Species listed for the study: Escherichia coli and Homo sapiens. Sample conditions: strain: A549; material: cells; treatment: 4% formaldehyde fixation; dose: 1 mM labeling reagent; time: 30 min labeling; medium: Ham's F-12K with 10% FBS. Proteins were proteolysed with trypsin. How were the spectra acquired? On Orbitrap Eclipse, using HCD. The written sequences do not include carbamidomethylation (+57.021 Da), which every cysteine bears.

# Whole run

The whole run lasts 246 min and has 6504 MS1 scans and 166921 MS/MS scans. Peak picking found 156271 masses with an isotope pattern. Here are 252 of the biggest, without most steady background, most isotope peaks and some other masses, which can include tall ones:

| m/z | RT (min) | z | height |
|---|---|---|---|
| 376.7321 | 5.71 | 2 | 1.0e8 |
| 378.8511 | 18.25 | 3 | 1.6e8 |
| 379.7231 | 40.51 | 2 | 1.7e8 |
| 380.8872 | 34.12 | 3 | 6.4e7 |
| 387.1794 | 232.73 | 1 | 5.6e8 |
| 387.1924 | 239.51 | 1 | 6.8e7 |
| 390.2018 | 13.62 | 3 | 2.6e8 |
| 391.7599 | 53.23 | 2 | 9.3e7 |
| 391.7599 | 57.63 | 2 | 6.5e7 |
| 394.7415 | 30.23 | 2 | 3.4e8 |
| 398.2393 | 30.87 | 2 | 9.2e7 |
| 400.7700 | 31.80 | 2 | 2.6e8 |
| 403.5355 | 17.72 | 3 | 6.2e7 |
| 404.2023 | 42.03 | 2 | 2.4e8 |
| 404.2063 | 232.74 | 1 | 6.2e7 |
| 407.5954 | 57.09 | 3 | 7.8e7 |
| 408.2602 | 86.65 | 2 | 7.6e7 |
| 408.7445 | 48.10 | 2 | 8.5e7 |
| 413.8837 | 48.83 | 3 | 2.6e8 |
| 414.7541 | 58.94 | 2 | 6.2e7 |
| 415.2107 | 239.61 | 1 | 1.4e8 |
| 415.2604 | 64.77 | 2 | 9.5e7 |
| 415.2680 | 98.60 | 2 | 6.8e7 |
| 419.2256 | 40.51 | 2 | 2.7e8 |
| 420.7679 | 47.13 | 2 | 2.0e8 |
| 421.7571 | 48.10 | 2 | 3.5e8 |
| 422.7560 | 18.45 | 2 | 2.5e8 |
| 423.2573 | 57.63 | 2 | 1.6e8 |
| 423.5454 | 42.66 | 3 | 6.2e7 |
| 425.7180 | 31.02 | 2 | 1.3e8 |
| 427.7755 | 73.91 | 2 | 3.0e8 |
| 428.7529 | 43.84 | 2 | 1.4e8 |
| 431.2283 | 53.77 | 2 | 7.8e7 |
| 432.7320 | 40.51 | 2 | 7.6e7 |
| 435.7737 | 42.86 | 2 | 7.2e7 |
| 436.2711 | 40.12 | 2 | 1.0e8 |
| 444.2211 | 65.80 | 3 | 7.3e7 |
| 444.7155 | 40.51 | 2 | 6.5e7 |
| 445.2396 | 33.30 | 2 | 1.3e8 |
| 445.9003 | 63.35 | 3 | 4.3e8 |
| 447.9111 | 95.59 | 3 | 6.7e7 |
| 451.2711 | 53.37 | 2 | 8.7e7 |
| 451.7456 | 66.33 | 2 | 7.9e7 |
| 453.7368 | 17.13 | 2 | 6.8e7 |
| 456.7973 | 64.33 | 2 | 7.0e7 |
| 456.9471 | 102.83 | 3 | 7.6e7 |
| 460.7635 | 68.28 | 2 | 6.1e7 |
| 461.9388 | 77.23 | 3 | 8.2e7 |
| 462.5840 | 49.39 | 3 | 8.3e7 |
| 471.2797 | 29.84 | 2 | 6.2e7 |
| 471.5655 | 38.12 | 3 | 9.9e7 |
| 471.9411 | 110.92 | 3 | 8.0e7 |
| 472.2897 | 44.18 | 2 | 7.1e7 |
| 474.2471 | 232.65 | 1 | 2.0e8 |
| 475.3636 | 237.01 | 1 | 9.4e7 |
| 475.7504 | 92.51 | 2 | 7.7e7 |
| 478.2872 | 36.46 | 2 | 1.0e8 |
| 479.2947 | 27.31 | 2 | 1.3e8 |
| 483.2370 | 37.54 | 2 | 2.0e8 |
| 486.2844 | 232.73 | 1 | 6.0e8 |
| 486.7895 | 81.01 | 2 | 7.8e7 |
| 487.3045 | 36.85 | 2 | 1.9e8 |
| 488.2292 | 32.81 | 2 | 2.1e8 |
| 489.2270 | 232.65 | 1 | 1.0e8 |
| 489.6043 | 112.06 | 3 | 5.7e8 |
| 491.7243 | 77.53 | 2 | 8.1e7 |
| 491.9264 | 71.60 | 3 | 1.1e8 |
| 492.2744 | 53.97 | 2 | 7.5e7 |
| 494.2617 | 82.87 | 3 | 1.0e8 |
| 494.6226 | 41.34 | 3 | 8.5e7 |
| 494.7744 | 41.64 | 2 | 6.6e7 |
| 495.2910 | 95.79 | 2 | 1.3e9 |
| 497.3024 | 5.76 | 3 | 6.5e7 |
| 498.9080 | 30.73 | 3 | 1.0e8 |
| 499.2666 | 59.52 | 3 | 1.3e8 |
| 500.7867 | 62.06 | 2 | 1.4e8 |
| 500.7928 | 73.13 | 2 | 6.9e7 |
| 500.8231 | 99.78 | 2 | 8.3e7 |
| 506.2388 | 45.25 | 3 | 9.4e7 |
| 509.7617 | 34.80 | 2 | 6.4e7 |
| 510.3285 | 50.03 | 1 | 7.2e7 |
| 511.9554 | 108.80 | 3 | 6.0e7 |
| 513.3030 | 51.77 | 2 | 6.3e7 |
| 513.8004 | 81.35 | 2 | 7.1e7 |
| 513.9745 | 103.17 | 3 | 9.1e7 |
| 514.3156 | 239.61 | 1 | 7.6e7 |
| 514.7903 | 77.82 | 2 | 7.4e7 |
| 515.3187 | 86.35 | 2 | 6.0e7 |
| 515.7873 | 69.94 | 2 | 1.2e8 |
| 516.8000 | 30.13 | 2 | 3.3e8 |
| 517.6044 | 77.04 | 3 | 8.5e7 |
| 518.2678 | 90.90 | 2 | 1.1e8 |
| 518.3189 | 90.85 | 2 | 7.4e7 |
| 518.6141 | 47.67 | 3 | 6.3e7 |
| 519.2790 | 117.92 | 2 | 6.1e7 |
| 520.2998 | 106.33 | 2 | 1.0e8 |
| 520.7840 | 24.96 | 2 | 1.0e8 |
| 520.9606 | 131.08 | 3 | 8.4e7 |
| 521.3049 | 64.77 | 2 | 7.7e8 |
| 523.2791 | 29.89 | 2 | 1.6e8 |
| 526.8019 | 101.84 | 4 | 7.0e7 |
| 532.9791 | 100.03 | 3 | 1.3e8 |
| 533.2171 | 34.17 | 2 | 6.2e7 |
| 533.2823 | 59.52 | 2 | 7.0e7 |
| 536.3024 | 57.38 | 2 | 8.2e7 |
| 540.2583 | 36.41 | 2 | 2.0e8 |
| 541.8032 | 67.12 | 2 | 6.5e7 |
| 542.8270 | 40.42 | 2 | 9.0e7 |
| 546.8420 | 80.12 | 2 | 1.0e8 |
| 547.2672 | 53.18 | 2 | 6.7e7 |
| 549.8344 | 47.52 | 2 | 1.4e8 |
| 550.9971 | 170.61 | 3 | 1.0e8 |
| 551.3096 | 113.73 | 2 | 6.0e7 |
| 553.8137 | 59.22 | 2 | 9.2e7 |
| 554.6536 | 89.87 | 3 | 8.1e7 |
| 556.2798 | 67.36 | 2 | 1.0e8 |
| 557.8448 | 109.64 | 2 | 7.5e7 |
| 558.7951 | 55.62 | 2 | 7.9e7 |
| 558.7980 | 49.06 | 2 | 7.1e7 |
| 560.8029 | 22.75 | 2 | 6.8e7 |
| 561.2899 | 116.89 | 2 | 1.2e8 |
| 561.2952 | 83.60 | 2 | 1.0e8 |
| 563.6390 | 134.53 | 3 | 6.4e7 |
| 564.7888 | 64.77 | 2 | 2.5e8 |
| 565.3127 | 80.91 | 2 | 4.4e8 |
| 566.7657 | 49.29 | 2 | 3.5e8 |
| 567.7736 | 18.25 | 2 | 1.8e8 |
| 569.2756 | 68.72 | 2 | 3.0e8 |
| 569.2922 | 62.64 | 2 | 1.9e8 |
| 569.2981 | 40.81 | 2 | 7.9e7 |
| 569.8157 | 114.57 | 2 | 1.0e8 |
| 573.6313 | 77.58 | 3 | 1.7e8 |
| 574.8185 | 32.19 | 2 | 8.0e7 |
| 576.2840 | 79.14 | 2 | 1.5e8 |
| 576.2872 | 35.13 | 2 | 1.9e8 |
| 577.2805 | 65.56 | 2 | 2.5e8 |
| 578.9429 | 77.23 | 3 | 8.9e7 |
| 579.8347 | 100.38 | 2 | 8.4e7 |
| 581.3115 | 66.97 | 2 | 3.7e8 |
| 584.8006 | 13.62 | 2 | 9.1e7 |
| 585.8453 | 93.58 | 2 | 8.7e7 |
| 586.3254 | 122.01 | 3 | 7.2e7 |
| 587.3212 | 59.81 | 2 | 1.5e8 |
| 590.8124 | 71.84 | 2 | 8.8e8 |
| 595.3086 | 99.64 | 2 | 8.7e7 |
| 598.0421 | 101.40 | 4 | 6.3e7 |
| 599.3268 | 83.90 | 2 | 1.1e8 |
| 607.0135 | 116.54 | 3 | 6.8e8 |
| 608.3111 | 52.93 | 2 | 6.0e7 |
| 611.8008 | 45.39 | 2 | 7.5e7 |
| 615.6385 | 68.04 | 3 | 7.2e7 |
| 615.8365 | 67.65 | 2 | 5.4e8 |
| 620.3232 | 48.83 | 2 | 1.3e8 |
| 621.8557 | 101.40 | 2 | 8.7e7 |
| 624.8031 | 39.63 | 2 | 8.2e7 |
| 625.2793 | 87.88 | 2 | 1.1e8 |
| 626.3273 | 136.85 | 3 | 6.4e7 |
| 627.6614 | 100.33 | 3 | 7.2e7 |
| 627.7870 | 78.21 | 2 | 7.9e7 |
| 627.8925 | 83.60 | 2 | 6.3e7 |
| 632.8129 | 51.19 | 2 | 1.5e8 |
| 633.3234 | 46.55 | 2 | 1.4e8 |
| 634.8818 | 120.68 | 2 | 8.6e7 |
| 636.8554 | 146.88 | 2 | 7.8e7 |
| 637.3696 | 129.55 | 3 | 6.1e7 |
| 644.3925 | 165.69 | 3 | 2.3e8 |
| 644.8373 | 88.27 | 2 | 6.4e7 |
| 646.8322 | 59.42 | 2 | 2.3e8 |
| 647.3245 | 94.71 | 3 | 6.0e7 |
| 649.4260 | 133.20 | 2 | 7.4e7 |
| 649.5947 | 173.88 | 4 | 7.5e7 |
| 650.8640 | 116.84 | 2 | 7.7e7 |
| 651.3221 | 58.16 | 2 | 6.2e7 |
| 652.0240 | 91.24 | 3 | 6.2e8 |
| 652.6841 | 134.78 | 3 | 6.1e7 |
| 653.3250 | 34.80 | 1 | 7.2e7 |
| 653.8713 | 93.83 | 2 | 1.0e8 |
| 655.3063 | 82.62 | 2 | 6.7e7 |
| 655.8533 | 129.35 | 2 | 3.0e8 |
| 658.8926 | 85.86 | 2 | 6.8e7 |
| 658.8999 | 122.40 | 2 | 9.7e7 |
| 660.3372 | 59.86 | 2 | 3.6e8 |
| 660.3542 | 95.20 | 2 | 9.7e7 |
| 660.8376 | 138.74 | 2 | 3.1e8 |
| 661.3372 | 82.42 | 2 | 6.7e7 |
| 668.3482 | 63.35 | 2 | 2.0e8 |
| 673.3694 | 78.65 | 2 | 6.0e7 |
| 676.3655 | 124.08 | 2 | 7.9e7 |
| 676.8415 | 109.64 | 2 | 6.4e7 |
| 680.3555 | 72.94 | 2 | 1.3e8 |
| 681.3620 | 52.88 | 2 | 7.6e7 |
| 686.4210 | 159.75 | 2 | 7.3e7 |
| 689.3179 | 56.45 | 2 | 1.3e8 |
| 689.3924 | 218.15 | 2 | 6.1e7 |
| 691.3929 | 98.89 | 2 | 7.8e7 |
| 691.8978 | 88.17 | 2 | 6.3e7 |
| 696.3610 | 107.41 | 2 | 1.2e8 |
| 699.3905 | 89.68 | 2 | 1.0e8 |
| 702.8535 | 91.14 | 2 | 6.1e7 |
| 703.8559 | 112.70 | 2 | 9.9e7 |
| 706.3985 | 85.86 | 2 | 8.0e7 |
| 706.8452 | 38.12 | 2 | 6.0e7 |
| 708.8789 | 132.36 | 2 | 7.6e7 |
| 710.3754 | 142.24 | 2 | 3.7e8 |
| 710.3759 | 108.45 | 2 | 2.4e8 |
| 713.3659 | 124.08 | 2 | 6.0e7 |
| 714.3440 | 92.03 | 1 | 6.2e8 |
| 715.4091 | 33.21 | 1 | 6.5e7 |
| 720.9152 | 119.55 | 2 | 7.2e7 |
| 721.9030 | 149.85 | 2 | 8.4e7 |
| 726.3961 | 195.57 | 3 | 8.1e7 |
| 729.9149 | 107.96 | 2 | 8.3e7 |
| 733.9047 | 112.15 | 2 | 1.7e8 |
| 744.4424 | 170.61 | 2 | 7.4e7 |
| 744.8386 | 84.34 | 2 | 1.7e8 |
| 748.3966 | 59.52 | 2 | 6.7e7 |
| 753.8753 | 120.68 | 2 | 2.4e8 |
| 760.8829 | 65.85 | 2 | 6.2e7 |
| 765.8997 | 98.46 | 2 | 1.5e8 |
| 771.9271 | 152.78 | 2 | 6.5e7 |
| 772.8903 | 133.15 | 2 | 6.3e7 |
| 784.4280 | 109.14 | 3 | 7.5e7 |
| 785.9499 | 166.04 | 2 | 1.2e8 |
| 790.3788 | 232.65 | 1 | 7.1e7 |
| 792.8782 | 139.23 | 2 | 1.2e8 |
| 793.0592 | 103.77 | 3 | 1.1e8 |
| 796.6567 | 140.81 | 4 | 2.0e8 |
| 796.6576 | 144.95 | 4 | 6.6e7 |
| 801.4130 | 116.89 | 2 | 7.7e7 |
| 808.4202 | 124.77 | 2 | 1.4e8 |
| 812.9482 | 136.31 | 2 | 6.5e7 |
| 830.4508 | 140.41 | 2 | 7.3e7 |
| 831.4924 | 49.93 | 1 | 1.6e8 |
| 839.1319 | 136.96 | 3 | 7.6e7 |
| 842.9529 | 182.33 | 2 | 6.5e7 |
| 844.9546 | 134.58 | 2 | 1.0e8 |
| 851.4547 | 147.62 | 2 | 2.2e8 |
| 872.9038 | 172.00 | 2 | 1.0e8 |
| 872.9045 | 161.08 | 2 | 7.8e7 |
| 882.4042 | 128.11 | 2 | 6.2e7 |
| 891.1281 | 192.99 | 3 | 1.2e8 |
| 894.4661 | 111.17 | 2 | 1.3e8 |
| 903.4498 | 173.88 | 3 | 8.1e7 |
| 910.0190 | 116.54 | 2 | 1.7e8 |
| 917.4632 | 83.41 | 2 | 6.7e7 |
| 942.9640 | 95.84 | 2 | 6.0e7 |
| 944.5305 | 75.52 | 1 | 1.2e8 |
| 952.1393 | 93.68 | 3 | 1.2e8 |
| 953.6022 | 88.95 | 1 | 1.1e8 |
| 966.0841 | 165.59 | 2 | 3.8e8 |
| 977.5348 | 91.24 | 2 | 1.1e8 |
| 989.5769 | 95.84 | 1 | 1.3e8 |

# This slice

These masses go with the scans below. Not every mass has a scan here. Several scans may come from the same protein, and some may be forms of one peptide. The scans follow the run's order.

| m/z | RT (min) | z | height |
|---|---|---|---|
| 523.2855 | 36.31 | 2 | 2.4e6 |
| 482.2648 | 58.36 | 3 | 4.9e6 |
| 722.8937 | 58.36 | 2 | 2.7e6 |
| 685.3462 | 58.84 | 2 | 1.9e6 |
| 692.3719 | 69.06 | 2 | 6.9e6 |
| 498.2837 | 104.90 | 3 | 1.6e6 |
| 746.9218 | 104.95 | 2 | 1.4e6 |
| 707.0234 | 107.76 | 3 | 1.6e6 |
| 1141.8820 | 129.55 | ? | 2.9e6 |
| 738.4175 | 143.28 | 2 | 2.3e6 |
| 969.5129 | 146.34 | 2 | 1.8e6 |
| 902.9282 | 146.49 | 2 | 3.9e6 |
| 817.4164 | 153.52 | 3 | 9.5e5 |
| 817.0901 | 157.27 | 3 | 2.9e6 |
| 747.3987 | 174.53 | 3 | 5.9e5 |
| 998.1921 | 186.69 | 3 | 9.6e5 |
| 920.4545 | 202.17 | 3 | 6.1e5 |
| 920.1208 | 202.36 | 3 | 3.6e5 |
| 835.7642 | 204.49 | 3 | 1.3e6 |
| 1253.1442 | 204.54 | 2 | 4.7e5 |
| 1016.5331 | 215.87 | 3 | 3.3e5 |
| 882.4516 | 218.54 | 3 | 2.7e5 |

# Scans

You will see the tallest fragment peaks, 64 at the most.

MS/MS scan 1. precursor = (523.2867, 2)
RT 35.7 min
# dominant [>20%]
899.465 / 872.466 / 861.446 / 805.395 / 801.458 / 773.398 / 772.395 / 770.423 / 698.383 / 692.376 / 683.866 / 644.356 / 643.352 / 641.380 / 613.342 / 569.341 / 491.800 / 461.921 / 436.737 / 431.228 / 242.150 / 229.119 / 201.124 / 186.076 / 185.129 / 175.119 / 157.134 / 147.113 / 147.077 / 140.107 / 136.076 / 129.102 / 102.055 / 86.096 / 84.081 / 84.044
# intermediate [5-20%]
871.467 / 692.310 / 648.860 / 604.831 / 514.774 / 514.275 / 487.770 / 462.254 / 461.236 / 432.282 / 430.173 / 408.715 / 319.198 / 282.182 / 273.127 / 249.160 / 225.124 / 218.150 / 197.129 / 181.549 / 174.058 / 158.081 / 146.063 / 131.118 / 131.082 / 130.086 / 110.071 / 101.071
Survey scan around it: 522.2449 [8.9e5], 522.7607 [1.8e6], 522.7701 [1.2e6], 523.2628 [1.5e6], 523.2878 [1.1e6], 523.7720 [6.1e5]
Annotated peaks: imm. E-H2O = 84.044, imm. K-NH3 = 84.081, imm. L/I = 86.096, imm. E = 102.055, imm. H = 110.071, y1-H2O = 129.102, y1-NH3 = 130.086, imm. Y = 136.076, y1 = 147.113, a2 = 157.134, b2 = 185.129, y2-NH3 = 201.124, y2 = 218.150, y3 = 319.198, YEH internal = 430.173, y7^2+ = 431.228, y4 = 432.282, y8^2+ = 487.770, parent-NH3^2+ = 514.774, y5 = 569.341, y6 = 698.383, y7 = 861.446, a8 = 871.467, b8 = 899.465
Shortlist:
- ALYEHLTAK | 0.99
From: Leucine-rich PPR motif-containing protein, mitochondrial (LRPPRC, P42704)

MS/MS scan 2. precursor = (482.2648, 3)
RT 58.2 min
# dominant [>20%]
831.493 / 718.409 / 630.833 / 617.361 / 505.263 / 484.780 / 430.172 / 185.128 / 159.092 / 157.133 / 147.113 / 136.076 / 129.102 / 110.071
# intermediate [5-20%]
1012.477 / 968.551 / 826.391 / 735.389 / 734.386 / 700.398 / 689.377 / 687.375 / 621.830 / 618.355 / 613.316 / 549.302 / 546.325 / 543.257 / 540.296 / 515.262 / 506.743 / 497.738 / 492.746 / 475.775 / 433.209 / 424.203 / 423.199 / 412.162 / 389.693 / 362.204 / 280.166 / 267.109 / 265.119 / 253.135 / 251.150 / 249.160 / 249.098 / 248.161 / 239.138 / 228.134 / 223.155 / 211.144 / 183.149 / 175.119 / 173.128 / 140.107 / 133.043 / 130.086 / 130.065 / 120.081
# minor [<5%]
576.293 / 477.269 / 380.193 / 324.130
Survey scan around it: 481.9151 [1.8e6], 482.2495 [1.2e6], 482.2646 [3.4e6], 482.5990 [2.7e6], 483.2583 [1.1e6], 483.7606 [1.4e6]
Compared with scan 1, the neutral mass is about 399.21 Da heavier. The peaks in common include scan 1's b2 and y1. Shifted by that mass, divided by the ion's charge: scan 1's y2 to 617.361 (y5 here), y3 to 718.409 (y6 here), y4 to 831.493 (y7 here), y5 to 968.551 (y8 here), y7^2+ to 630.833 (y10^2+ here).
Annotated peaks: imm. H = 110.071, y1-H2O = 129.102, y1-NH3 = 130.086, imm. Y = 136.076, y1 = 147.113, a2 = 157.133, b2 = 185.128, HL-CO internal = 223.155, y2 = 248.161, EH-H2O internal = 249.098, HL internal = 251.150, EH internal = 267.109, y3 = 362.204, EHL internal = 380.193, YEH-H2O internal = 412.162, YEH internal = 430.172, y8-H2O^2+ = 475.775, y8^2+ = 484.780, y9-H2O^2+ = 540.296, LYEH internal = 543.257, y4 = 546.325, y9^2+ = 549.302, y5 = 617.361, y10-H2O^2+ = 621.830, y10^2+ = 630.833, y11^2+ = 687.375, y6-H2O = 700.398, y6 = 718.409, y7 = 831.493, y8 = 968.551
Shortlist:
- ALYEHLTAK[+56.0262]NTK | 0.90
From: Leucine-rich PPR motif-containing protein, mitochondrial (LRPPRC, P42704)

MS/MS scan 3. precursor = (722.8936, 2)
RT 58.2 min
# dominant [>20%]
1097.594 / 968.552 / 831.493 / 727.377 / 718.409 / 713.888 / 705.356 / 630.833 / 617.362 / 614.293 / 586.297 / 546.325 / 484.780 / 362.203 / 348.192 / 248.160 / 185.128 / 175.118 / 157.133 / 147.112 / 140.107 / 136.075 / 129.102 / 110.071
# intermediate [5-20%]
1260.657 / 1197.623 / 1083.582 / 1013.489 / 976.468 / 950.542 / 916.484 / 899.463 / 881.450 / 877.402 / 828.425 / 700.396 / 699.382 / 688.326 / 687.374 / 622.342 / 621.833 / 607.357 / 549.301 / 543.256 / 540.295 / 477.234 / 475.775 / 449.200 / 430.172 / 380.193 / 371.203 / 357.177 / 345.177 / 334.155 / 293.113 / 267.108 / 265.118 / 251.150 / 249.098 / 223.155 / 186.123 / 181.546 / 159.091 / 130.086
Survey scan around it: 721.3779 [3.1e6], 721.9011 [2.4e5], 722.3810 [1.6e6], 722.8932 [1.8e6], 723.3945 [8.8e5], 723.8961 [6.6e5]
The same neutral mass as scan 2, in a different charge state and at about the same time. The peaks in common include that scan's y5, y6, y7, y8, y8^2+, y9^2+, y10^2+ and y11^2+.
Annotated peaks: imm. H = 110.071, y1-H2O = 129.102, y1-NH3 = 130.086, imm. Y = 136.075, y1 = 147.112, a2 = 157.133, b2 = 185.128, HL-CO internal = 223.155, y2 = 248.160, EH-H2O internal = 249.098, HL internal = 251.150, YE-CO internal = 265.118, EH internal = 267.108, YE internal = 293.113, y3-NH3 = 345.177, b3 = 348.192, y3 = 362.203, EHL internal = 380.193, YEH internal = 430.172, y8-H2O^2+ = 475.775, b4 = 477.234, y8^2+ = 484.780, y9-H2O^2+ = 540.295, LYEH internal = 543.256, y4 = 546.325, y9^2+ = 549.301, a5 = 586.297, b5 = 614.293, y5 = 617.362, y10-H2O^2+ = 621.833, y10^2+ = 630.833, y11^2+ = 687.374, a6 = 699.382, y6-H2O = 700.396, parent-H2O^2+ = 713.888, y6 = 718.409, b6 = 727.377, b7 = 828.425, y7 = 831.493, b8-H2O = 881.450, b8 = 899.463, y8-H2O = 950.542, y8 = 968.552, b9 = 1083.582, y9 = 1097.594, b10 = 1197.623, y10 = 1260.657
Shortlist:
- ALYEHLTAK[+56.0262]NTK | 0.90
From: Leucine-rich PPR motif-containing protein, mitochondrial (LRPPRC, P42704)

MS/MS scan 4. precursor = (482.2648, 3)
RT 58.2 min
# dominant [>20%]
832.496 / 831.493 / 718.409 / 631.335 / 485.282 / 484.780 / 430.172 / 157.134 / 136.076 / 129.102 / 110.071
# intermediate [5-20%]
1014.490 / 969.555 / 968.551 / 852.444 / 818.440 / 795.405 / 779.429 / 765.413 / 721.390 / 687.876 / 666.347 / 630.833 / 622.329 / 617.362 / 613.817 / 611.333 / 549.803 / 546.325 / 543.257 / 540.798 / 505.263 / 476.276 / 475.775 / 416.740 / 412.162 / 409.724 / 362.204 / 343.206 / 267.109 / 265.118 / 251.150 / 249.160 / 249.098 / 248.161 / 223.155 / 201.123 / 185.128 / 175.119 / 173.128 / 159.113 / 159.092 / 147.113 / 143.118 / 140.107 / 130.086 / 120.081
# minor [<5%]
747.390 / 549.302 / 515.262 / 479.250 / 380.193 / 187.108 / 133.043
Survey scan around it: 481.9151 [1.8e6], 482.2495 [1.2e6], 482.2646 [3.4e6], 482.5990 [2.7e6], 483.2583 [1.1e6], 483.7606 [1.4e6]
Same precursor as scan 2 and at about the same time. Recurring here: scan 2's y4, y5, y6, y7, y8, y8^2+, y9^2+ and y10^2+.
Annotated peaks: imm. H = 110.071, y1-H2O = 129.102, y1-NH3 = 130.086, imm. Y = 136.076, y1 = 147.113, a2 = 157.134, b2 = 185.128, HL-CO internal = 223.155, y2 = 248.161, EH-H2O internal = 249.098, HL internal = 251.150, EH internal = 267.109, y3 = 362.204, EHL internal = 380.193, YEH-H2O internal = 412.162, YEH internal = 430.172, y8-H2O^2+ = 475.775, y8-H2O^2+ isotope = 476.276, y8^2+ = 484.780, LYEH internal = 543.257, y4 = 546.325, y9^2+ = 549.302, y5 = 617.362, y10^2+ = 630.833, y6 = 718.409, y7 = 831.493, y8 = 968.551
Shortlist:
- ALYEHLTAK[+56.0262]NTK | 0.90
From: Leucine-rich PPR motif-containing protein, mitochondrial (LRPPRC, P42704)

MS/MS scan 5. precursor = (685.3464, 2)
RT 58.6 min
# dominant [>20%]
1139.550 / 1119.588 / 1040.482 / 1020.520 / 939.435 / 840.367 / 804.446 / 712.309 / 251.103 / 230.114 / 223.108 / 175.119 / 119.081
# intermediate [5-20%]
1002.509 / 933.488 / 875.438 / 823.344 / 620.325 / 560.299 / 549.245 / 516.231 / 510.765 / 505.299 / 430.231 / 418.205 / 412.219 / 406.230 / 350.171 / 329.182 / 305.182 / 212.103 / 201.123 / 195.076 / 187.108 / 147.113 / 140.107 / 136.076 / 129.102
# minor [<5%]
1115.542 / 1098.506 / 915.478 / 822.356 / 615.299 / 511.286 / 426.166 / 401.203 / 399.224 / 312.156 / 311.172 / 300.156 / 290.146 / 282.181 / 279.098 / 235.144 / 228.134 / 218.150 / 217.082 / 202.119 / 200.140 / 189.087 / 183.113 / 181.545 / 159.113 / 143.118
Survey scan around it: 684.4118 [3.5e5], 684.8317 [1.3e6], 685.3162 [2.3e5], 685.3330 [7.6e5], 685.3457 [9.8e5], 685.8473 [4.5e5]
Annotated peaks: y1-H2O = 129.102, imm. Y = 136.076, y1 = 147.113, VS-CO internal = 159.113, VS internal = 187.108, TS internal = 189.087, y2-H2O = 200.140, y2-NH3 = 201.123, SE internal = 217.082, y2 = 218.150, a2 = 223.108, b2 = 251.103, K[+56.0262]D internal = 300.156, y3 = 305.182, b3 = 350.171, K[+56.0262]DV internal = 399.224, SEK[+56.0262] internal = 401.203, y4 = 406.230, y5 = 505.299, y9^2+ = 510.765, SEK[+56.0262]D internal = 516.231, y10^2+ = 560.299, y6 = 620.325, y7 = 804.446, y8-H2O = 915.478, y8 = 933.488, y9-H2O = 1002.509, y9 = 1020.520, y10 = 1119.588
Shortlist:
- SYVSEK[+56.0262]DVTSAK | 0.90
From: Leucine-rich PPR motif-containing protein, mitochondrial (LRPPRC, P42704)

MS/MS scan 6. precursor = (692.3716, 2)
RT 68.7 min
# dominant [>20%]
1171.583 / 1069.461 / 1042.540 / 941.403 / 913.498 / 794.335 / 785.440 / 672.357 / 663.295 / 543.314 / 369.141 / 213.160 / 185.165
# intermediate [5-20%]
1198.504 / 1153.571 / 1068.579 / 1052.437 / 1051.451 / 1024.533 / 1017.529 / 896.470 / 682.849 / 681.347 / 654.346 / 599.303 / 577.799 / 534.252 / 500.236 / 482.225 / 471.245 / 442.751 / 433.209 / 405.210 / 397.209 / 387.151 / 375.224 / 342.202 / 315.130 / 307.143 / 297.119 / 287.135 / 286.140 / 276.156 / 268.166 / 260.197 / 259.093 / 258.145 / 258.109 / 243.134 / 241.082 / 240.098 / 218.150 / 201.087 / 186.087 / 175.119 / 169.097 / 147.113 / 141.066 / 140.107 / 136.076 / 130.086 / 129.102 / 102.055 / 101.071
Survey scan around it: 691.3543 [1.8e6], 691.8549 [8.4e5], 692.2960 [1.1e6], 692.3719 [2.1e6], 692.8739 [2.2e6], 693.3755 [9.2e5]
Annotated peaks: imm. Q = 101.071, imm. E = 102.055, y1-H2O = 129.102, y1-NH3 = 130.086, y1 = 147.113, PA internal = 169.097, a2 = 185.165, b2 = 213.160, EQ-H2O internal = 240.098, EE-H2O internal = 241.082, IE internal = 243.134, EQ internal = 258.109, y2-H2O = 258.145, EE internal = 259.093, PAV internal = 268.166, y2 = 276.156, b3 = 342.202, EEQ-H2O internal = 369.141, y3 = 375.224, EEQ internal = 387.151, EPAV internal = 397.209, b4 = 471.245, IEEQ internal = 500.236, y5 = 543.314, b5 = 599.303, y6-H2O = 654.346, y6 = 672.357, y7 = 785.440, y8-NH3 = 896.470, y8 = 913.498, y9-H2O = 1024.533, y9 = 1042.540, y10-H2O = 1153.571, y10 = 1171.583
Shortlist:
- VIEEQLEPAVEK | 0.99
From: Leucine-rich PPR motif-containing protein, mitochondrial (LRPPRC, P42704)
Looks chimeric with: GGAEQFMEETER (2+), giving y1 = 175.119, b3 = 186.087, b4 = 315.130, y3 = 405.210, y4 = 534.252, y5 = 663.295, y6 = 794.335, y7 = 941.403, y8 = 1069.461, y9 = 1198.504

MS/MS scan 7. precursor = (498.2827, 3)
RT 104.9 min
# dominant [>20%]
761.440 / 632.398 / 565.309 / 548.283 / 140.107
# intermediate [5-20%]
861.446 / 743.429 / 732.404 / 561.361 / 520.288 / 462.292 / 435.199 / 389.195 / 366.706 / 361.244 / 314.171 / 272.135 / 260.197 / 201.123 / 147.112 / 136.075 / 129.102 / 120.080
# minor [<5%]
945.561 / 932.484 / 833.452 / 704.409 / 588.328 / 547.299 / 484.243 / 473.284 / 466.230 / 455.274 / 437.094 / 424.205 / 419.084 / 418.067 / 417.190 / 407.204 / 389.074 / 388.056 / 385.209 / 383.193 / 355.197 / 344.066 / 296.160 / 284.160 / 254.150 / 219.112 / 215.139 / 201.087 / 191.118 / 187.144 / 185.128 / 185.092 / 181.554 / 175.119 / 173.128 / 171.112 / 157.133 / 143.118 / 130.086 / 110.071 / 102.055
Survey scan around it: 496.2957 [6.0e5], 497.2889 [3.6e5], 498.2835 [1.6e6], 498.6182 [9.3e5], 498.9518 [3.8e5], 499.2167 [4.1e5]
Annotated peaks: imm. E = 102.055, y1-H2O = 129.102, y1-NH3 = 130.086, imm. Y = 136.075, AV-CO internal = 143.118, y1 = 147.112, AV internal = 171.112, VT-CO internal = 173.128, TL-CO internal = 187.144, EA internal = 201.087, VT internal = 201.123, TL internal = 215.139, y2 = 260.197, b2 = 272.135, K[+56.0262]E-H2O internal = 296.160, K[+56.0262]E internal = 314.171, y3 = 361.244, b5^2+ = 366.706, K[+56.0262]EA internal = 385.209, a3 = 407.204, b3-H2O = 417.190, b3 = 435.199, y4 = 462.292, y8^2+ = 473.284, a4 = 520.288, b4 = 548.283, y5 = 561.361, y6 = 632.398, a5 = 704.409, b5 = 732.404, y7-H2O = 743.429, y7 = 761.440, a6 = 833.452, b6 = 861.446, b7 = 932.484, y8 = 945.561
Shortlist:
- RDYLK[+56.0262]EAVTTLK | 0.90
From: Leucine-rich PPR motif-containing protein, mitochondrial (LRPPRC, P42704)

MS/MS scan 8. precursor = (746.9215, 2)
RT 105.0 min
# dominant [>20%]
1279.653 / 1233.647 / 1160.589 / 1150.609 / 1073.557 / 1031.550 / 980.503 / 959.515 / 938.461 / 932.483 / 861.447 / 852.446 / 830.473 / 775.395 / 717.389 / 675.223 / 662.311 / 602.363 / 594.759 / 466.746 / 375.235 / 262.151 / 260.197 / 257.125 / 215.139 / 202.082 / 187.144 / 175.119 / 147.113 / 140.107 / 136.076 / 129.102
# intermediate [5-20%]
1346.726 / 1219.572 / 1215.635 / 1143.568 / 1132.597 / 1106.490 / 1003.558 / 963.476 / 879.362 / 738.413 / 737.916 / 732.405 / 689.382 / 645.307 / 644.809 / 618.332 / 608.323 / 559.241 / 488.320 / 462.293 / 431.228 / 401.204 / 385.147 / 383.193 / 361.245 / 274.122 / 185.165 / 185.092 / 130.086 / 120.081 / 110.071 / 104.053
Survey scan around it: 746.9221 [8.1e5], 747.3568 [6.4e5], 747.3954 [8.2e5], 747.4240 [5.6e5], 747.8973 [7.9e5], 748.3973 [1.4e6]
The same neutral mass as scan 7, at another charge and at about the same time. Recurring here: scan 7's b5, b6, b7, y1, y2, y3 and y4.
Annotated peaks: y1-H2O = 129.102, y1-NH3 = 130.086, imm. Y = 136.076, y1 = 147.113, y2 = 260.197, y3 = 361.245, EAVT internal = 401.204, b6^2+ = 431.228, y4 = 462.293, b7^2+ = 466.746, b10-H2O^2+ = 608.323, b5 = 732.405, parent-H2O^2+ = 737.916, parent-NH3^2+ = 738.413, b6 = 861.447, b7 = 932.483, a8 = 1003.558, b8 = 1031.550, b9 = 1132.597, b10-H2O = 1215.635, b10 = 1233.647, b11 = 1346.726
Shortlist:
- RDYLK[+56.0262]EAVTTLK | 0.90
From: Leucine-rich PPR motif-containing protein, mitochondrial (LRPPRC, P42704)

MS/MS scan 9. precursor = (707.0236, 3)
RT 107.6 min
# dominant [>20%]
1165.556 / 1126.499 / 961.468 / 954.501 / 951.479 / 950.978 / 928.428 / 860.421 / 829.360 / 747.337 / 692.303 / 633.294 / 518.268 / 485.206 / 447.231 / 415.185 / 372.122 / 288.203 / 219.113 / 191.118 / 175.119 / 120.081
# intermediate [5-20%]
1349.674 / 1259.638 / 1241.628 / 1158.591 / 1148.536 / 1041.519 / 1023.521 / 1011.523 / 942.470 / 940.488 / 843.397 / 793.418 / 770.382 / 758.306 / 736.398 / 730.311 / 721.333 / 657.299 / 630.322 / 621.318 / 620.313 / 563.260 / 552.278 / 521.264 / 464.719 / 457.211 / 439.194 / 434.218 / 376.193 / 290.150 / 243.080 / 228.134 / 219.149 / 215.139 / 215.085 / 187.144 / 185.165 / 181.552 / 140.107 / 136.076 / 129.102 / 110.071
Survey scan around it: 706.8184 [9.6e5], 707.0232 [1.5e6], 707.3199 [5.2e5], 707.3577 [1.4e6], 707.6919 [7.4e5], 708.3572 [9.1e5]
Annotated peaks: imm. H = 110.071, imm. F = 120.081, y1 = 175.119, TL-CO internal = 187.144, a2 = 191.118, TL internal = 215.139, b2 = 219.113, LN internal = 228.134, b3 = 290.150, y3 = 376.193, AETH internal = 439.194, y4 = 447.231, y5 = 518.268, b11-H2O^2+ = 621.318, b11^2+ = 630.322, y6 = 633.294, b6 = 657.299, y7-NH3 = 730.311, y7 = 747.337, b7 = 770.382, y8-NH3 = 843.397, y8 = 860.421, y17-NH3^2+ = 942.470, y17^2+ = 950.978, y17^2+ isotope = 951.479, b8 = 954.501, y9 = 961.468, b9 = 1011.523, y11-NH3 = 1148.536, b10 = 1158.591, y11 = 1165.556, b11-H2O = 1241.628, b11 = 1259.638, y12 = 1349.674
Shortlist:
- AFAETHIK[+56.0262]GFTLNDAANSR | 0.90
From: Leucine-rich PPR motif-containing protein, mitochondrial (LRPPRC, P42704)

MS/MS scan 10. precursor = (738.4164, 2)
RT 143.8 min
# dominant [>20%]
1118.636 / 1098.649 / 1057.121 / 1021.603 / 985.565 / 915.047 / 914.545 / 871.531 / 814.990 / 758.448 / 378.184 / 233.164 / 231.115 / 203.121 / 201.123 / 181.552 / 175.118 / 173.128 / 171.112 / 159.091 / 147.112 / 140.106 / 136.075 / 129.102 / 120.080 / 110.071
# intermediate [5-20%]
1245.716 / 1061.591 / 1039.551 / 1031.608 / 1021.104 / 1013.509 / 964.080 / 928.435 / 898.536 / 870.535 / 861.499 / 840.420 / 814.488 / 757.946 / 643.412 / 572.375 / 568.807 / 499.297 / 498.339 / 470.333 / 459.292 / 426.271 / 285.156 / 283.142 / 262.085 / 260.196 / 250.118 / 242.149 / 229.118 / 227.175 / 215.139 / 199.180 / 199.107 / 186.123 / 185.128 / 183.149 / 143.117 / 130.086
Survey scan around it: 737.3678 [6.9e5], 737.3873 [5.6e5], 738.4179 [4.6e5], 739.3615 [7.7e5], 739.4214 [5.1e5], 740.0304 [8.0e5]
Annotated peaks: imm. F = 120.080, y1-H2O = 129.102, y1-NH3 = 130.086, y1 = 147.112, a2 = 203.121, b2 = 231.115, y2 = 260.196, b3 = 378.184, LAQI internal = 426.271, y4 = 459.292, y5 = 572.375, y6 = 643.412, y8 = 870.535, y9 = 985.565, y10 = 1098.649, y11 = 1245.716
Shortlist:
- MVFIN[+0.9840]NIALAQIK | 0.70
- MVFINN[+0.9840]IALAQIK | 0.30
The doubt is over which residue is modified.
From: Leucine-rich PPR motif-containing protein, mitochondrial (LRPPRC, P42704)

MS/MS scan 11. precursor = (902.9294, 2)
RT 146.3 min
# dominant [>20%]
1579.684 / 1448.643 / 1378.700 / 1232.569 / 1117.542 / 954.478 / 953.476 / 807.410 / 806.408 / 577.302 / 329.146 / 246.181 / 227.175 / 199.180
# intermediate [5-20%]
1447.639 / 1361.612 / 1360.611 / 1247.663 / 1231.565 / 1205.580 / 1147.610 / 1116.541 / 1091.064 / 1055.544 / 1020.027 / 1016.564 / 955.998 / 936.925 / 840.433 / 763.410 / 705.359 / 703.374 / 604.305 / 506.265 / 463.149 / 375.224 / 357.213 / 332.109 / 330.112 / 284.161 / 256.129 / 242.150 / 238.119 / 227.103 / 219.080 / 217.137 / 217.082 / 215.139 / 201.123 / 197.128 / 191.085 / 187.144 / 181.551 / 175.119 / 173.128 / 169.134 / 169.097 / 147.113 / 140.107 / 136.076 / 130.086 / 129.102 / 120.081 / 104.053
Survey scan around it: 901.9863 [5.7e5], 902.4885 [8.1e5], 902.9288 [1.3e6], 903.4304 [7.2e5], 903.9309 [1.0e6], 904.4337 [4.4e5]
Annotated peaks: imm. M = 104.053, imm. F = 120.081, y1-H2O = 129.102, y1-NH3 = 130.086, imm. Y = 136.076, y1 = 147.113, MS-CO internal = 191.085, a2 = 199.180, SE internal = 217.082, MS internal = 219.080, b2 = 227.175, y2 = 246.181, SED internal = 332.109, y3-H2O = 357.213, y3 = 375.224, MSED internal = 463.149, y4 = 506.265, y5 = 577.302, y6 = 705.359, y7 = 806.408, y7 isotope = 807.410, y8 = 953.476, y8 isotope = 954.478, y9 = 1116.541, y10 = 1231.565, y11 = 1360.611, y12 = 1447.639
Shortlist:
- LLMSEDYFTQAMEVK | 0.99
From: Leucine-rich PPR motif-containing protein, mitochondrial (LRPPRC, P42704)

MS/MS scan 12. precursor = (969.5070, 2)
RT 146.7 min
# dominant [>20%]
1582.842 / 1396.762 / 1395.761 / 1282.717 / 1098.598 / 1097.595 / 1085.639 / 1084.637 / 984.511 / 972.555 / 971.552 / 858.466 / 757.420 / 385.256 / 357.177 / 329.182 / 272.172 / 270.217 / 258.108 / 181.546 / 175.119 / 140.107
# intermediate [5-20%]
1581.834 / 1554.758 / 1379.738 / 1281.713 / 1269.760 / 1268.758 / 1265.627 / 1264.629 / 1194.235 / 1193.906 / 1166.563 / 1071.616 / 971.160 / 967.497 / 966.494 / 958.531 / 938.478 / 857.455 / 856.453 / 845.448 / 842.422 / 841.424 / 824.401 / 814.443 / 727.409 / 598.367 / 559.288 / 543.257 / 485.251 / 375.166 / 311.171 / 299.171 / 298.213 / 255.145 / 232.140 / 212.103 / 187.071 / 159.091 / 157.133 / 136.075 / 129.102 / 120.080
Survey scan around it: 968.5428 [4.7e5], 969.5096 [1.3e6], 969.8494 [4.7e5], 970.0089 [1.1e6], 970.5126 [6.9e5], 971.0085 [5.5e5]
Annotated peaks: imm. W = 159.091, y1 = 175.119, b2 = 187.071, y2-NH3 = 255.145, b3 = 258.108, y2 = 272.172, a4 = 329.182, b4 = 357.177, y3 = 385.256, WNK[+56.0262] internal = 485.251, b5 = 543.257, y5 = 598.367, y6 = 727.409, b7-NH3 = 824.401, b7 = 841.424, y7 = 856.453, y8-H2O = 966.494, y8 = 984.511, y9 = 1097.595, y9 isotope = 1098.598, y10 = 1281.713, y11 = 1395.761, y12 = 1581.834
Shortlist:
- ADAVWNK[+56.0262]IQEENVIPR | 0.90
From: Leucine-rich PPR motif-containing protein, mitochondrial (LRPPRC, P42704)

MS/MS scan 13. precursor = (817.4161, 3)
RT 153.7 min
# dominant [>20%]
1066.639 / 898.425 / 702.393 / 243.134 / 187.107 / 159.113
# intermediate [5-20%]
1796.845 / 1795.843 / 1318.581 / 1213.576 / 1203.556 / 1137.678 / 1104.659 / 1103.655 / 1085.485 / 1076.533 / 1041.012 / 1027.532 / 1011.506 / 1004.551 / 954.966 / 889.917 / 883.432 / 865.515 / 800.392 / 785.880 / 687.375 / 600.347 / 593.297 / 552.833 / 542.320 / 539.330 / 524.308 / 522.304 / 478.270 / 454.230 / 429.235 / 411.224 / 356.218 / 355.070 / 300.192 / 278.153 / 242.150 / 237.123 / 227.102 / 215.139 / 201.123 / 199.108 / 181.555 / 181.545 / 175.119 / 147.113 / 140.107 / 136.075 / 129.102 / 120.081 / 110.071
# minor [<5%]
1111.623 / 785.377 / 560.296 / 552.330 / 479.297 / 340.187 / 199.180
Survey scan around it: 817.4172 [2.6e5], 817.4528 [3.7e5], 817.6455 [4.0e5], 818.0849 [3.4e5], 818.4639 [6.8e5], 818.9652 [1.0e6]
Annotated peaks: y1-H2O = 129.102, imm. Y = 136.075, y1 = 147.113, a2 = 159.113, b2 = 187.107, y2 = 278.153, b3 = 300.192, IPE internal = 340.187, LEL internal = 356.218, b4-H2O = 411.224, b4 = 429.235, PELN internal = 454.230, y4 = 478.270, b5-H2O = 524.308, b5 = 542.320, y5 = 593.297, y13^2+ = 785.377, y13^2+ isotope = 785.880, y15-NH3^2+ = 889.917, y15^2+ = 898.425, y16^2+ = 954.966, y17^2+ = 1011.506, y9 = 1085.485, y10 = 1213.576, y15 = 1795.843, y15 isotope = 1796.845
Shortlist:
- SVLELIPELNEKEEAYN[+0.9840]SLMK | 0.99
From: Leucine-rich PPR motif-containing protein, mitochondrial (LRPPRC, P42704)

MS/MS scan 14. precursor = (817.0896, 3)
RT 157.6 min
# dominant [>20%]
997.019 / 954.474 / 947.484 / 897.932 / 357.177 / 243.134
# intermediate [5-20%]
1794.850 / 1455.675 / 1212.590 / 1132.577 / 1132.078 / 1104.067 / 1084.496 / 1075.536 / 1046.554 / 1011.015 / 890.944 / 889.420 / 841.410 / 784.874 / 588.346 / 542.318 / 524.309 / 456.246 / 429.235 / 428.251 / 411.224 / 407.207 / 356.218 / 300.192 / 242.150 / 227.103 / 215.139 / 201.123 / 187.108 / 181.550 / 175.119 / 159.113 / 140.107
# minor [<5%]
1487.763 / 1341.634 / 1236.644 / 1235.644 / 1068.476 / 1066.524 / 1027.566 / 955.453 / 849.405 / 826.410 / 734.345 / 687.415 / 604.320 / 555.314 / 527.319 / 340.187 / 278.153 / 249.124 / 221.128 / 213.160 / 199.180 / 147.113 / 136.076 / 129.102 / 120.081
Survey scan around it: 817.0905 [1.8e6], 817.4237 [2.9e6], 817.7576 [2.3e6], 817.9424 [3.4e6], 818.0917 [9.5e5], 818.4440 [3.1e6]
Compared with scan 13, the neutral mass is about 0.98 Da lighter. Shared peaks include that scan's b2, b3, b4, b5, y1 and y2. Moved by the same mass, divided by the ion's charge: that scan's y9 to 1084.496, y10 to 1212.590, y15 to 1794.850, y15^2+ to 897.932, y16^2+ to 954.474.
Annotated peaks: y1-H2O = 129.102, imm. Y = 136.076, y1 = 147.113, a2 = 159.113, b2 = 187.108, SL internal = 201.123, VL internal = 213.160, LE-CO internal = 215.139, PE internal = 227.103, LE internal = 243.134, y2 = 278.153, b3 = 300.192, IPE internal = 340.187, LEL internal = 356.218, ELN internal = 357.177, b4-H2O = 411.224, b4 = 429.235, b5-H2O = 524.309, b5 = 542.318, y7 = 826.410, y14^2+ = 849.405, y15-NH3^2+ = 889.420, y15^2+ = 897.932, y16^2+ = 954.474, y8 = 955.453, y17^2+ = 1011.015, y18-H2O^2+ = 1066.524, y18^2+ = 1075.536, y9 = 1084.496, y19^2+ = 1132.078, y19^2+ isotope = 1132.577, y10 = 1212.590, y11 = 1341.634, y12 = 1455.675, y15 = 1794.850
Shortlist:
- SVLELIPELNEKEEAYNSLMK | 0.99
From: Leucine-rich PPR motif-containing protein, mitochondrial (LRPPRC, P42704)

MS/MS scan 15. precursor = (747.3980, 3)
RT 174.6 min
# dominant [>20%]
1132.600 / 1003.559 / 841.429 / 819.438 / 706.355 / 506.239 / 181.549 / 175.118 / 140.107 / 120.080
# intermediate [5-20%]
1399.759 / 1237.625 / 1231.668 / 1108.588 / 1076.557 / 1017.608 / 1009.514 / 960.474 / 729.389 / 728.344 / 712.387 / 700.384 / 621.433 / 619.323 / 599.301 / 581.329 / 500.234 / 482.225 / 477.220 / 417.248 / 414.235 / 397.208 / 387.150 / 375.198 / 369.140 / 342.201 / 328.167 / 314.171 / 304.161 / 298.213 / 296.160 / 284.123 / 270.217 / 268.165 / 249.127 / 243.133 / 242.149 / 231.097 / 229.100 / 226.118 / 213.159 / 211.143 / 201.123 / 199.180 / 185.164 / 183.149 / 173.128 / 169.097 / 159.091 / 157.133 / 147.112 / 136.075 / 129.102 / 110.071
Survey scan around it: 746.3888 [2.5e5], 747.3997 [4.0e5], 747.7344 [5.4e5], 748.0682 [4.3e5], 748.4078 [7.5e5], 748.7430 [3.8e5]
Relative to scan 6, the neutral mass is about 856.44 Da heavier. Recurring here: that scan's b2, b3 and b5. Shifted by that mass: scan 6's y1 to 1003.559 (y8 here), y2 to 1132.600 (y9 here), y3 to 1231.668 (y10 here), y5 to 1399.759 (y12 here).
Annotated peaks: PA internal = 169.097, IS-CO internal = 173.128, y1 = 175.118, a2 = 185.164, IS internal = 201.123, b2 = 213.159, QL internal = 242.149, IE internal = 243.133, PAV internal = 268.165, K[+56.0262]I-CO internal = 270.217, EK[+56.0262]-H2O internal = 296.160, K[+56.0262]I internal = 298.213, y2 = 304.161, EK[+56.0262] internal = 314.171, b3 = 342.201, EEQ-H2O internal = 369.140, y3 = 375.198, EEQ internal = 387.150, EPAV internal = 397.208, IEEQ internal = 500.234, y4 = 506.239, PAVEK[+56.0262] internal = 581.329, b5 = 599.301, y5 = 619.323, y12^2+ = 700.384, y6 = 706.355, b6 = 712.387, y7 = 819.438, b7 = 841.429, y8 = 1003.559, b9 = 1009.514, b10 = 1108.588, y9 = 1132.600, y10 = 1231.668, b11 = 1237.625, y12 = 1399.759
Shortlist:
- VIEEQLEPAVEK[+56.0262]ISIMAER | 0.90
From: Leucine-rich PPR motif-containing protein, mitochondrial (LRPPRC, P42704)

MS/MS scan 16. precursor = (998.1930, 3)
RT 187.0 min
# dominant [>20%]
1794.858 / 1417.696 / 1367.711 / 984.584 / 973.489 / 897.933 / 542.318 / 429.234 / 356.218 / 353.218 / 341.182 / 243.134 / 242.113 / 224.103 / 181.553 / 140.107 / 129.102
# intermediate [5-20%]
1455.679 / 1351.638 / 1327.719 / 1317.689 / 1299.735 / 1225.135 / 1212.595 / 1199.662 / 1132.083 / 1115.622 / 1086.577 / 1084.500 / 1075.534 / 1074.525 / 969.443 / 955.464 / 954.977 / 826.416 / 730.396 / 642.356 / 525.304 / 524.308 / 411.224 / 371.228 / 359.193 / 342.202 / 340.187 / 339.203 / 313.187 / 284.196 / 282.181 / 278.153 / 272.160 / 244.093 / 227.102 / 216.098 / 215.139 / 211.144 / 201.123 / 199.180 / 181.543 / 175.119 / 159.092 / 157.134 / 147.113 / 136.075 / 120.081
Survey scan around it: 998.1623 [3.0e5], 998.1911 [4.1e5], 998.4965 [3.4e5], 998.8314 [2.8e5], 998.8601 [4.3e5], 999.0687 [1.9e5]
Annotated peaks: y1-H2O = 129.102, imm. Y = 136.075, y1 = 147.113, b3-H2O = 242.113, b5^2+ = 272.160, y2 = 278.153, IPE internal = 340.187, b4-H2O = 341.182, VLE internal = 342.202, VK[+56.0262]S-H2O internal = 353.218, LEL internal = 356.218, b4 = 359.193, VK[+56.0262]S internal = 371.228, SVLE internal = 429.234, b5-H2O = 525.304, y7 = 826.416, y15^2+ = 897.933, y8 = 955.464, y18^2+ = 1075.534, y9 = 1084.500, y19^2+ = 1132.083, y10 = 1212.595, y21^2+ = 1225.135, y12 = 1455.679, y15 = 1794.858
Shortlist:
- ASTVK[+56.0262]SVLELIPELNEKEEAYNSLMK with an M+1 precursor | 0.40
From: Leucine-rich PPR motif-containing protein, mitochondrial (LRPPRC, P42704), if the peptide is right

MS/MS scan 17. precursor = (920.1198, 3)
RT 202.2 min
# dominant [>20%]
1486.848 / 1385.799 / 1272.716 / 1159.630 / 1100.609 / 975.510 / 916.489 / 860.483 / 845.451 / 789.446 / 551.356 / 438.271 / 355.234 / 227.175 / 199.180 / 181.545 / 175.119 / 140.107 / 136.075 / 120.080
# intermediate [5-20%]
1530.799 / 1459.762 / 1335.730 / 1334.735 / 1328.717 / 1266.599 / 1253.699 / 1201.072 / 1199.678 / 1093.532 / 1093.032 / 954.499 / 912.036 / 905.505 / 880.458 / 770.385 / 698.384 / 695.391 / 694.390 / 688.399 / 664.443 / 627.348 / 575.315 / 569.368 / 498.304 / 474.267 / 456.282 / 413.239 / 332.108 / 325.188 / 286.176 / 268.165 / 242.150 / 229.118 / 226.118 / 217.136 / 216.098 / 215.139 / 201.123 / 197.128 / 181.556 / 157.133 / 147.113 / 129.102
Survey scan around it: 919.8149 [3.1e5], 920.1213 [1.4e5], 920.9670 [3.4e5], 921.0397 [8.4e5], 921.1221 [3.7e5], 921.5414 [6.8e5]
Compared with scan 11, the neutral mass is about 953.49 Da heavier. Recurring here: scan 11's b2 and y1. Shifted by that mass: scan 11's y2 to 1199.678 (y10 here), y3 to 1328.717 (y11 here), y4 to 1459.762 (y12 here), y5 to 1530.799 (y13 here).
Annotated peaks: imm. F = 120.080, y1-H2O = 129.102, imm. Y = 136.075, y1 = 147.113, a2 = 199.180, b2 = 227.175, SED internal = 332.108, VK[+56.0262]A internal = 355.234, EVK[+56.0262] internal = 413.239, K[+56.0262]AFA internal = 474.267, y4 = 498.304, y5 = 627.348, y6 = 698.384, y7 = 845.451, y15^2+ = 880.458, y8 = 916.489, y18^2+ = 1093.032, y18^2+ isotope = 1093.532, y9 = 1100.609, y10 = 1199.678, y20^2+ = 1201.072, y21^2+ = 1266.599, y11 = 1328.717, y12 = 1459.762, y13 = 1530.799
Shortlist:
- LLMSEDYFTQAMEVK[+56.0262]AFAETHIK | 0.90
From: Leucine-rich PPR motif-containing protein, mitochondrial (LRPPRC, P42704)

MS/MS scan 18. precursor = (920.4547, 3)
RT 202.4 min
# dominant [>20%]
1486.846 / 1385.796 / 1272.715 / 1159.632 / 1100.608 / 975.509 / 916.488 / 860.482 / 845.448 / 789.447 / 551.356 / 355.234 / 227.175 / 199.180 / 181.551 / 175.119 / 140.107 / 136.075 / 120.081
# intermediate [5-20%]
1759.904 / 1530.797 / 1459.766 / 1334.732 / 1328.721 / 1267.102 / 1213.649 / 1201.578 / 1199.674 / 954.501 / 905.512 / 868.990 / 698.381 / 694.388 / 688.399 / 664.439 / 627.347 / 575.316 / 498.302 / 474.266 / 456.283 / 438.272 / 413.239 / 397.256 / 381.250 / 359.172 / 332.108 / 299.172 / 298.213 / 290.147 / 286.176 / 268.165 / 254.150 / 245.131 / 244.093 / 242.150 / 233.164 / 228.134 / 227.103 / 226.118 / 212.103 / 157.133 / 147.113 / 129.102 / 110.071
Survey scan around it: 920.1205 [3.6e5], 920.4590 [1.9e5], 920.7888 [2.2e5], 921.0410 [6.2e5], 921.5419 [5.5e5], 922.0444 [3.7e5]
Annotated peaks: imm. H = 110.071, imm. F = 120.081, y1-H2O = 129.102, imm. Y = 136.075, y1 = 147.113, a2 = 199.180, b2 = 227.175, SED internal = 332.108, VK[+56.0262]A internal = 355.234, y3 = 397.256, EVK[+56.0262] internal = 413.239, y4 = 498.302, y5 = 627.347, y6 = 698.381, y7 = 845.448, y8 = 916.488, y9 = 1100.608, y10 = 1199.674, y11 = 1328.721, y12 = 1459.766, y13 = 1530.797, y15 = 1759.904
Shortlist:
- LLMSEDYFTQAMEVK[+56.0262]AFAETHIK with an M+1 precursor | 0.90
From: Leucine-rich PPR motif-containing protein, mitochondrial (LRPPRC, P42704)

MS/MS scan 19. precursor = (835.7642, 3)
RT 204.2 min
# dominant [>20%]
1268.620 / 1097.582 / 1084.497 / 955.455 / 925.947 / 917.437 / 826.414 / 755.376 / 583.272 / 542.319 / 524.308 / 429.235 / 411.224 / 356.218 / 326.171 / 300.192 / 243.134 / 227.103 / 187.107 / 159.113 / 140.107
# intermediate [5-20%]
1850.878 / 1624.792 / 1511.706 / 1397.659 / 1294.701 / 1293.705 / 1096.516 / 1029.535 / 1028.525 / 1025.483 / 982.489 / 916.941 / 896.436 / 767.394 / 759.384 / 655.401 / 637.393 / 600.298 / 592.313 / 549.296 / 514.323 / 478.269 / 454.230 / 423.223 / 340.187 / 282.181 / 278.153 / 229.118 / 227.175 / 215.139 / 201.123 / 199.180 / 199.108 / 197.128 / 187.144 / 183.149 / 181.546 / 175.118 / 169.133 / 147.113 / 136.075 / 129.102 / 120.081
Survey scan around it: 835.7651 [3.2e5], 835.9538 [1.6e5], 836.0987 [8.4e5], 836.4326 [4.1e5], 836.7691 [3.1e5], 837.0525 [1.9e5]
Relative to scan 14, the neutral mass is about 56.02 Da heavier. Shared peaks include scan 14's b3, b4, b5, y1, y2, y7, y8 and y9. Shifted by that mass, divided by the ion's charge: scan 14's y10 to 1268.620, y11 to 1397.659, y12 to 1511.706, y15 to 1850.878, y15^2+ to 925.947.
Annotated peaks: y1-H2O = 129.102, imm. Y = 136.075, y1 = 147.113, a2 = 159.113, b2 = 187.107, PE-CO internal = 199.108, LI-CO internal = 199.180, SL internal = 201.123, LE-CO internal = 215.139, PE internal = 227.103, LI internal = 227.175, LE internal = 243.134, y2 = 278.153, b3-H2O = 282.181, b3 = 300.192, IPE internal = 340.187, LEL internal = 356.218, b4-H2O = 411.224, b4 = 429.235, PELN internal = 454.230, y4 = 478.269, a5 = 514.323, b5-H2O = 524.308, b5 = 542.319, PELNE internal = 583.272, y5 = 592.313, b6-H2O = 637.393, b6 = 655.401, y6 = 755.376, PELNEK[+56.0262] internal = 767.394, y7 = 826.414, y15-H2O^2+ = 916.941, y15-NH3^2+ = 917.437, y15^2+ = 925.947, y8 = 955.455, y16^2+ = 982.489, y9 = 1084.497, y10 = 1268.620, y11 = 1397.659, y12 = 1511.706, y13 = 1624.792, y15 = 1850.878
Shortlist:
- SVLELIPELNEK[+56.0262]EEAYNSLMK | 0.90
From: Leucine-rich PPR motif-containing protein, mitochondrial (LRPPRC, P42704)

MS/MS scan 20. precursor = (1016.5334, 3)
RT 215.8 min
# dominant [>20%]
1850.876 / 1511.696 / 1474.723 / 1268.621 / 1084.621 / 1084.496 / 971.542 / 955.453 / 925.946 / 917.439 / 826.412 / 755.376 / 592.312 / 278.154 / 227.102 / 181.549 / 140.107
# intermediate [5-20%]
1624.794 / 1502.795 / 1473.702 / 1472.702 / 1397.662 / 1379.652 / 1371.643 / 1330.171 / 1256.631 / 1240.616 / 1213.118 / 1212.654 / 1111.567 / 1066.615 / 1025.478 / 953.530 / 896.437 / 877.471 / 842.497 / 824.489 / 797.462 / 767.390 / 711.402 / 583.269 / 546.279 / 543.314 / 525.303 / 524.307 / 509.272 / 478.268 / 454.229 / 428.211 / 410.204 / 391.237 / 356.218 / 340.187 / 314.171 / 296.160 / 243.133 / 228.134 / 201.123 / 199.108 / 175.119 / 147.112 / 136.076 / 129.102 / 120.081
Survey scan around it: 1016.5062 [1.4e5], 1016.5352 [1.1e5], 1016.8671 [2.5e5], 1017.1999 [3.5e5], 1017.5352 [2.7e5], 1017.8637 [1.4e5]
Compared with scan 19, the neutral mass is about 542.31 Da heavier. Recurring here: that scan's y8, y9, y10, y11, y12, y13, y15 and y15^2+. Moved by the same mass: that scan's b3 to 842.497 (b8 here), b4 to 971.542 (b9 here), b5 to 1084.621 (b10 here).
Annotated peaks: y1-H2O = 129.102, imm. Y = 136.076, y1 = 147.112, PE-CO internal = 199.108, TV internal = 201.123, PE internal = 227.102, LN internal = 228.134, LE internal = 243.133, y2 = 278.154, EK[+56.0262]-H2O internal = 296.160, EK[+56.0262] internal = 314.171, IPE internal = 340.187, LEL internal = 356.218, y3 = 391.237, NEK[+56.0262]-H2O internal = 410.204, NEK[+56.0262] internal = 428.211, PELN internal = 454.229, y4 = 478.268, b5-H2O = 525.303, b5 = 543.314, PELNE internal = 583.269, y5 = 592.312, b7-H2O = 711.402, y6 = 755.376, PELNEK[+56.0262] internal = 767.390, b8-H2O = 824.489, y7 = 826.412, b8 = 842.497, y15-NH3^2+ = 917.439, y15^2+ = 925.946, b9-H2O = 953.530, y8 = 955.453, b9 = 971.542, b10-H2O = 1066.615, y9 = 1084.496, b10 = 1084.621, y10 = 1268.621, y11-H2O = 1379.652, y11 = 1397.662, y12 = 1511.696, y13 = 1624.794, y15 = 1850.876
Shortlist:
- ASTVK[+56.0262]SVLELIPELNEK[+56.0262]EEAYNSLMK | 0.90
From: Leucine-rich PPR motif-containing protein, mitochondrial (LRPPRC, P42704)

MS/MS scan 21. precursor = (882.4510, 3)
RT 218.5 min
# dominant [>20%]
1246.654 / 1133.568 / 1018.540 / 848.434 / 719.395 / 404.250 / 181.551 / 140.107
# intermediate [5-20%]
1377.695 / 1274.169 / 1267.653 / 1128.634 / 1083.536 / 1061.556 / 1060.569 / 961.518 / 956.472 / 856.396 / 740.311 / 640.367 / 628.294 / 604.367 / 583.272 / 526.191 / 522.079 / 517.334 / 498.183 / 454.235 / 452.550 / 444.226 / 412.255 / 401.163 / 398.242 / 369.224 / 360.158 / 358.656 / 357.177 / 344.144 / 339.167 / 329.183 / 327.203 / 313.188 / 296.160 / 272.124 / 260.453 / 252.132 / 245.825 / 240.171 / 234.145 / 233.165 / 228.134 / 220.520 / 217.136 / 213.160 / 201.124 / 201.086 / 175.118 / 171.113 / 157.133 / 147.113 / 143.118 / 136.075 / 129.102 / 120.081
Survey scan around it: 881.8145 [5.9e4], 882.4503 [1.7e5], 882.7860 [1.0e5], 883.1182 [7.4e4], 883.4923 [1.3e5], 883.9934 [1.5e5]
Annotated peaks: y1-H2O = 129.102, GL-CO internal = 143.118, y1 = 147.113, GL internal = 171.113, SI internal = 201.124, NI internal = 228.134, y2 = 234.145, b3 = 272.124, QK[+56.0262] internal = 313.188, VVQ internal = 327.203, ENI-H2O internal = 339.167, DVE internal = 344.144, ENI internal = 357.177, MLN[+0.9840] internal = 360.158, b4 = 401.163, y4 = 404.250, VQK[+56.0262] internal = 412.255, QK[+56.0262]M internal = 444.226, b5-NH3 = 498.183, y5 = 517.334, y6 = 604.367, b6 = 628.294, y7 = 719.395, b7-NH3 = 740.311, y8 = 848.434, y9 = 961.518, y10 = 1018.540, b10 = 1083.536, y11 = 1133.568, y12 = 1246.654, b11 = 1267.653, y13 = 1377.695
Shortlist:
- GDVENIEVVQK[+56.0262]MLN[+0.9840]GLEDSIGLSK with an M+1 precursor | 0.90
From: Leucine-rich PPR motif-containing protein, mitochondrial (LRPPRC, P42704)

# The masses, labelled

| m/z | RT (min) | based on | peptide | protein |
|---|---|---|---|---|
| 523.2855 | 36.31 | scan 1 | ALYEHLTAK | LRPPRC |
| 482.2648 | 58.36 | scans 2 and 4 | ALYEHLTAK[+56.0262]NTK | LRPPRC |
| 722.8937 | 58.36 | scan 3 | ALYEHLTAK[+56.0262]NTK | LRPPRC |
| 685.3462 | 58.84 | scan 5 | SYVSEK[+56.0262]DVTSAK | LRPPRC |
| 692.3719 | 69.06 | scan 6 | VIEEQLEPAVEK | LRPPRC |
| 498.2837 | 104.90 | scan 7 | RDYLK[+56.0262]EAVTTLK | LRPPRC |
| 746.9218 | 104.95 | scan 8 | RDYLK[+56.0262]EAVTTLK | LRPPRC |
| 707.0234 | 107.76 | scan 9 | AFAETHIK[+56.0262]GFTLNDAANSR | LRPPRC |
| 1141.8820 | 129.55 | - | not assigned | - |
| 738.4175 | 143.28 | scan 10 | MVFIN[+0.9840]NIALAQIK (site uncertain) | LRPPRC |
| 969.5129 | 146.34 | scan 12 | ADAVWNK[+56.0262]IQEENVIPR | LRPPRC |
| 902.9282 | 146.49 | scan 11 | LLMSEDYFTQAMEVK | LRPPRC |
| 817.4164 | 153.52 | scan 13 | SVLELIPELNEKEEAYN[+0.9840]SLMK | LRPPRC |
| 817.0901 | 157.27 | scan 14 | SVLELIPELNEKEEAYNSLMK | LRPPRC |
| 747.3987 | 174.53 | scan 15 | VIEEQLEPAVEK[+56.0262]ISIMAER | LRPPRC |
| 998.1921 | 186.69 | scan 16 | ASTVK[+56.0262]SVLELIPELNEKEEAYNSLMK with an M+1 precursor (only a guess) | LRPPRC, if the peptide is right |
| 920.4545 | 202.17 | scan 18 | LLMSEDYFTQAMEVK[+56.0262]AFAETHIK with an M+1 precursor | LRPPRC |
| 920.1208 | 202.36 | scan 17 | LLMSEDYFTQAMEVK[+56.0262]AFAETHIK | LRPPRC |
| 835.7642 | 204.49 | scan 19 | SVLELIPELNEK[+56.0262]EEAYNSLMK | LRPPRC |
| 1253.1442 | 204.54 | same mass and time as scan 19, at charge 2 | SVLELIPELNEK[+56.0262]EEAYNSLMK | LRPPRC |
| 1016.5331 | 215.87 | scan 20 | ASTVK[+56.0262]SVLELIPELNEK[+56.0262]EEAYNSLMK | LRPPRC |
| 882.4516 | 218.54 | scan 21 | GDVENIEVVQK[+56.0262]MLN[+0.9840]GLEDSIGLSK with an M+1 precursor | LRPPRC |

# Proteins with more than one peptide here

- Scans 1, 2, 3, 4, 5, 6, 7, 8, 9, 10, 11, 12, 13, 14, 15, 17, 18, 19, 20 and 21: 14 peptides of Leucine-rich PPR motif-containing protein, mitochondrial (LRPPRC, P42704). These scans cover residues 974-989, 1076-1109, 1117-1128, 1153-1189, 1225-1243 and 1301-1350 of its 1394 residues. Scan 16 may belong here too.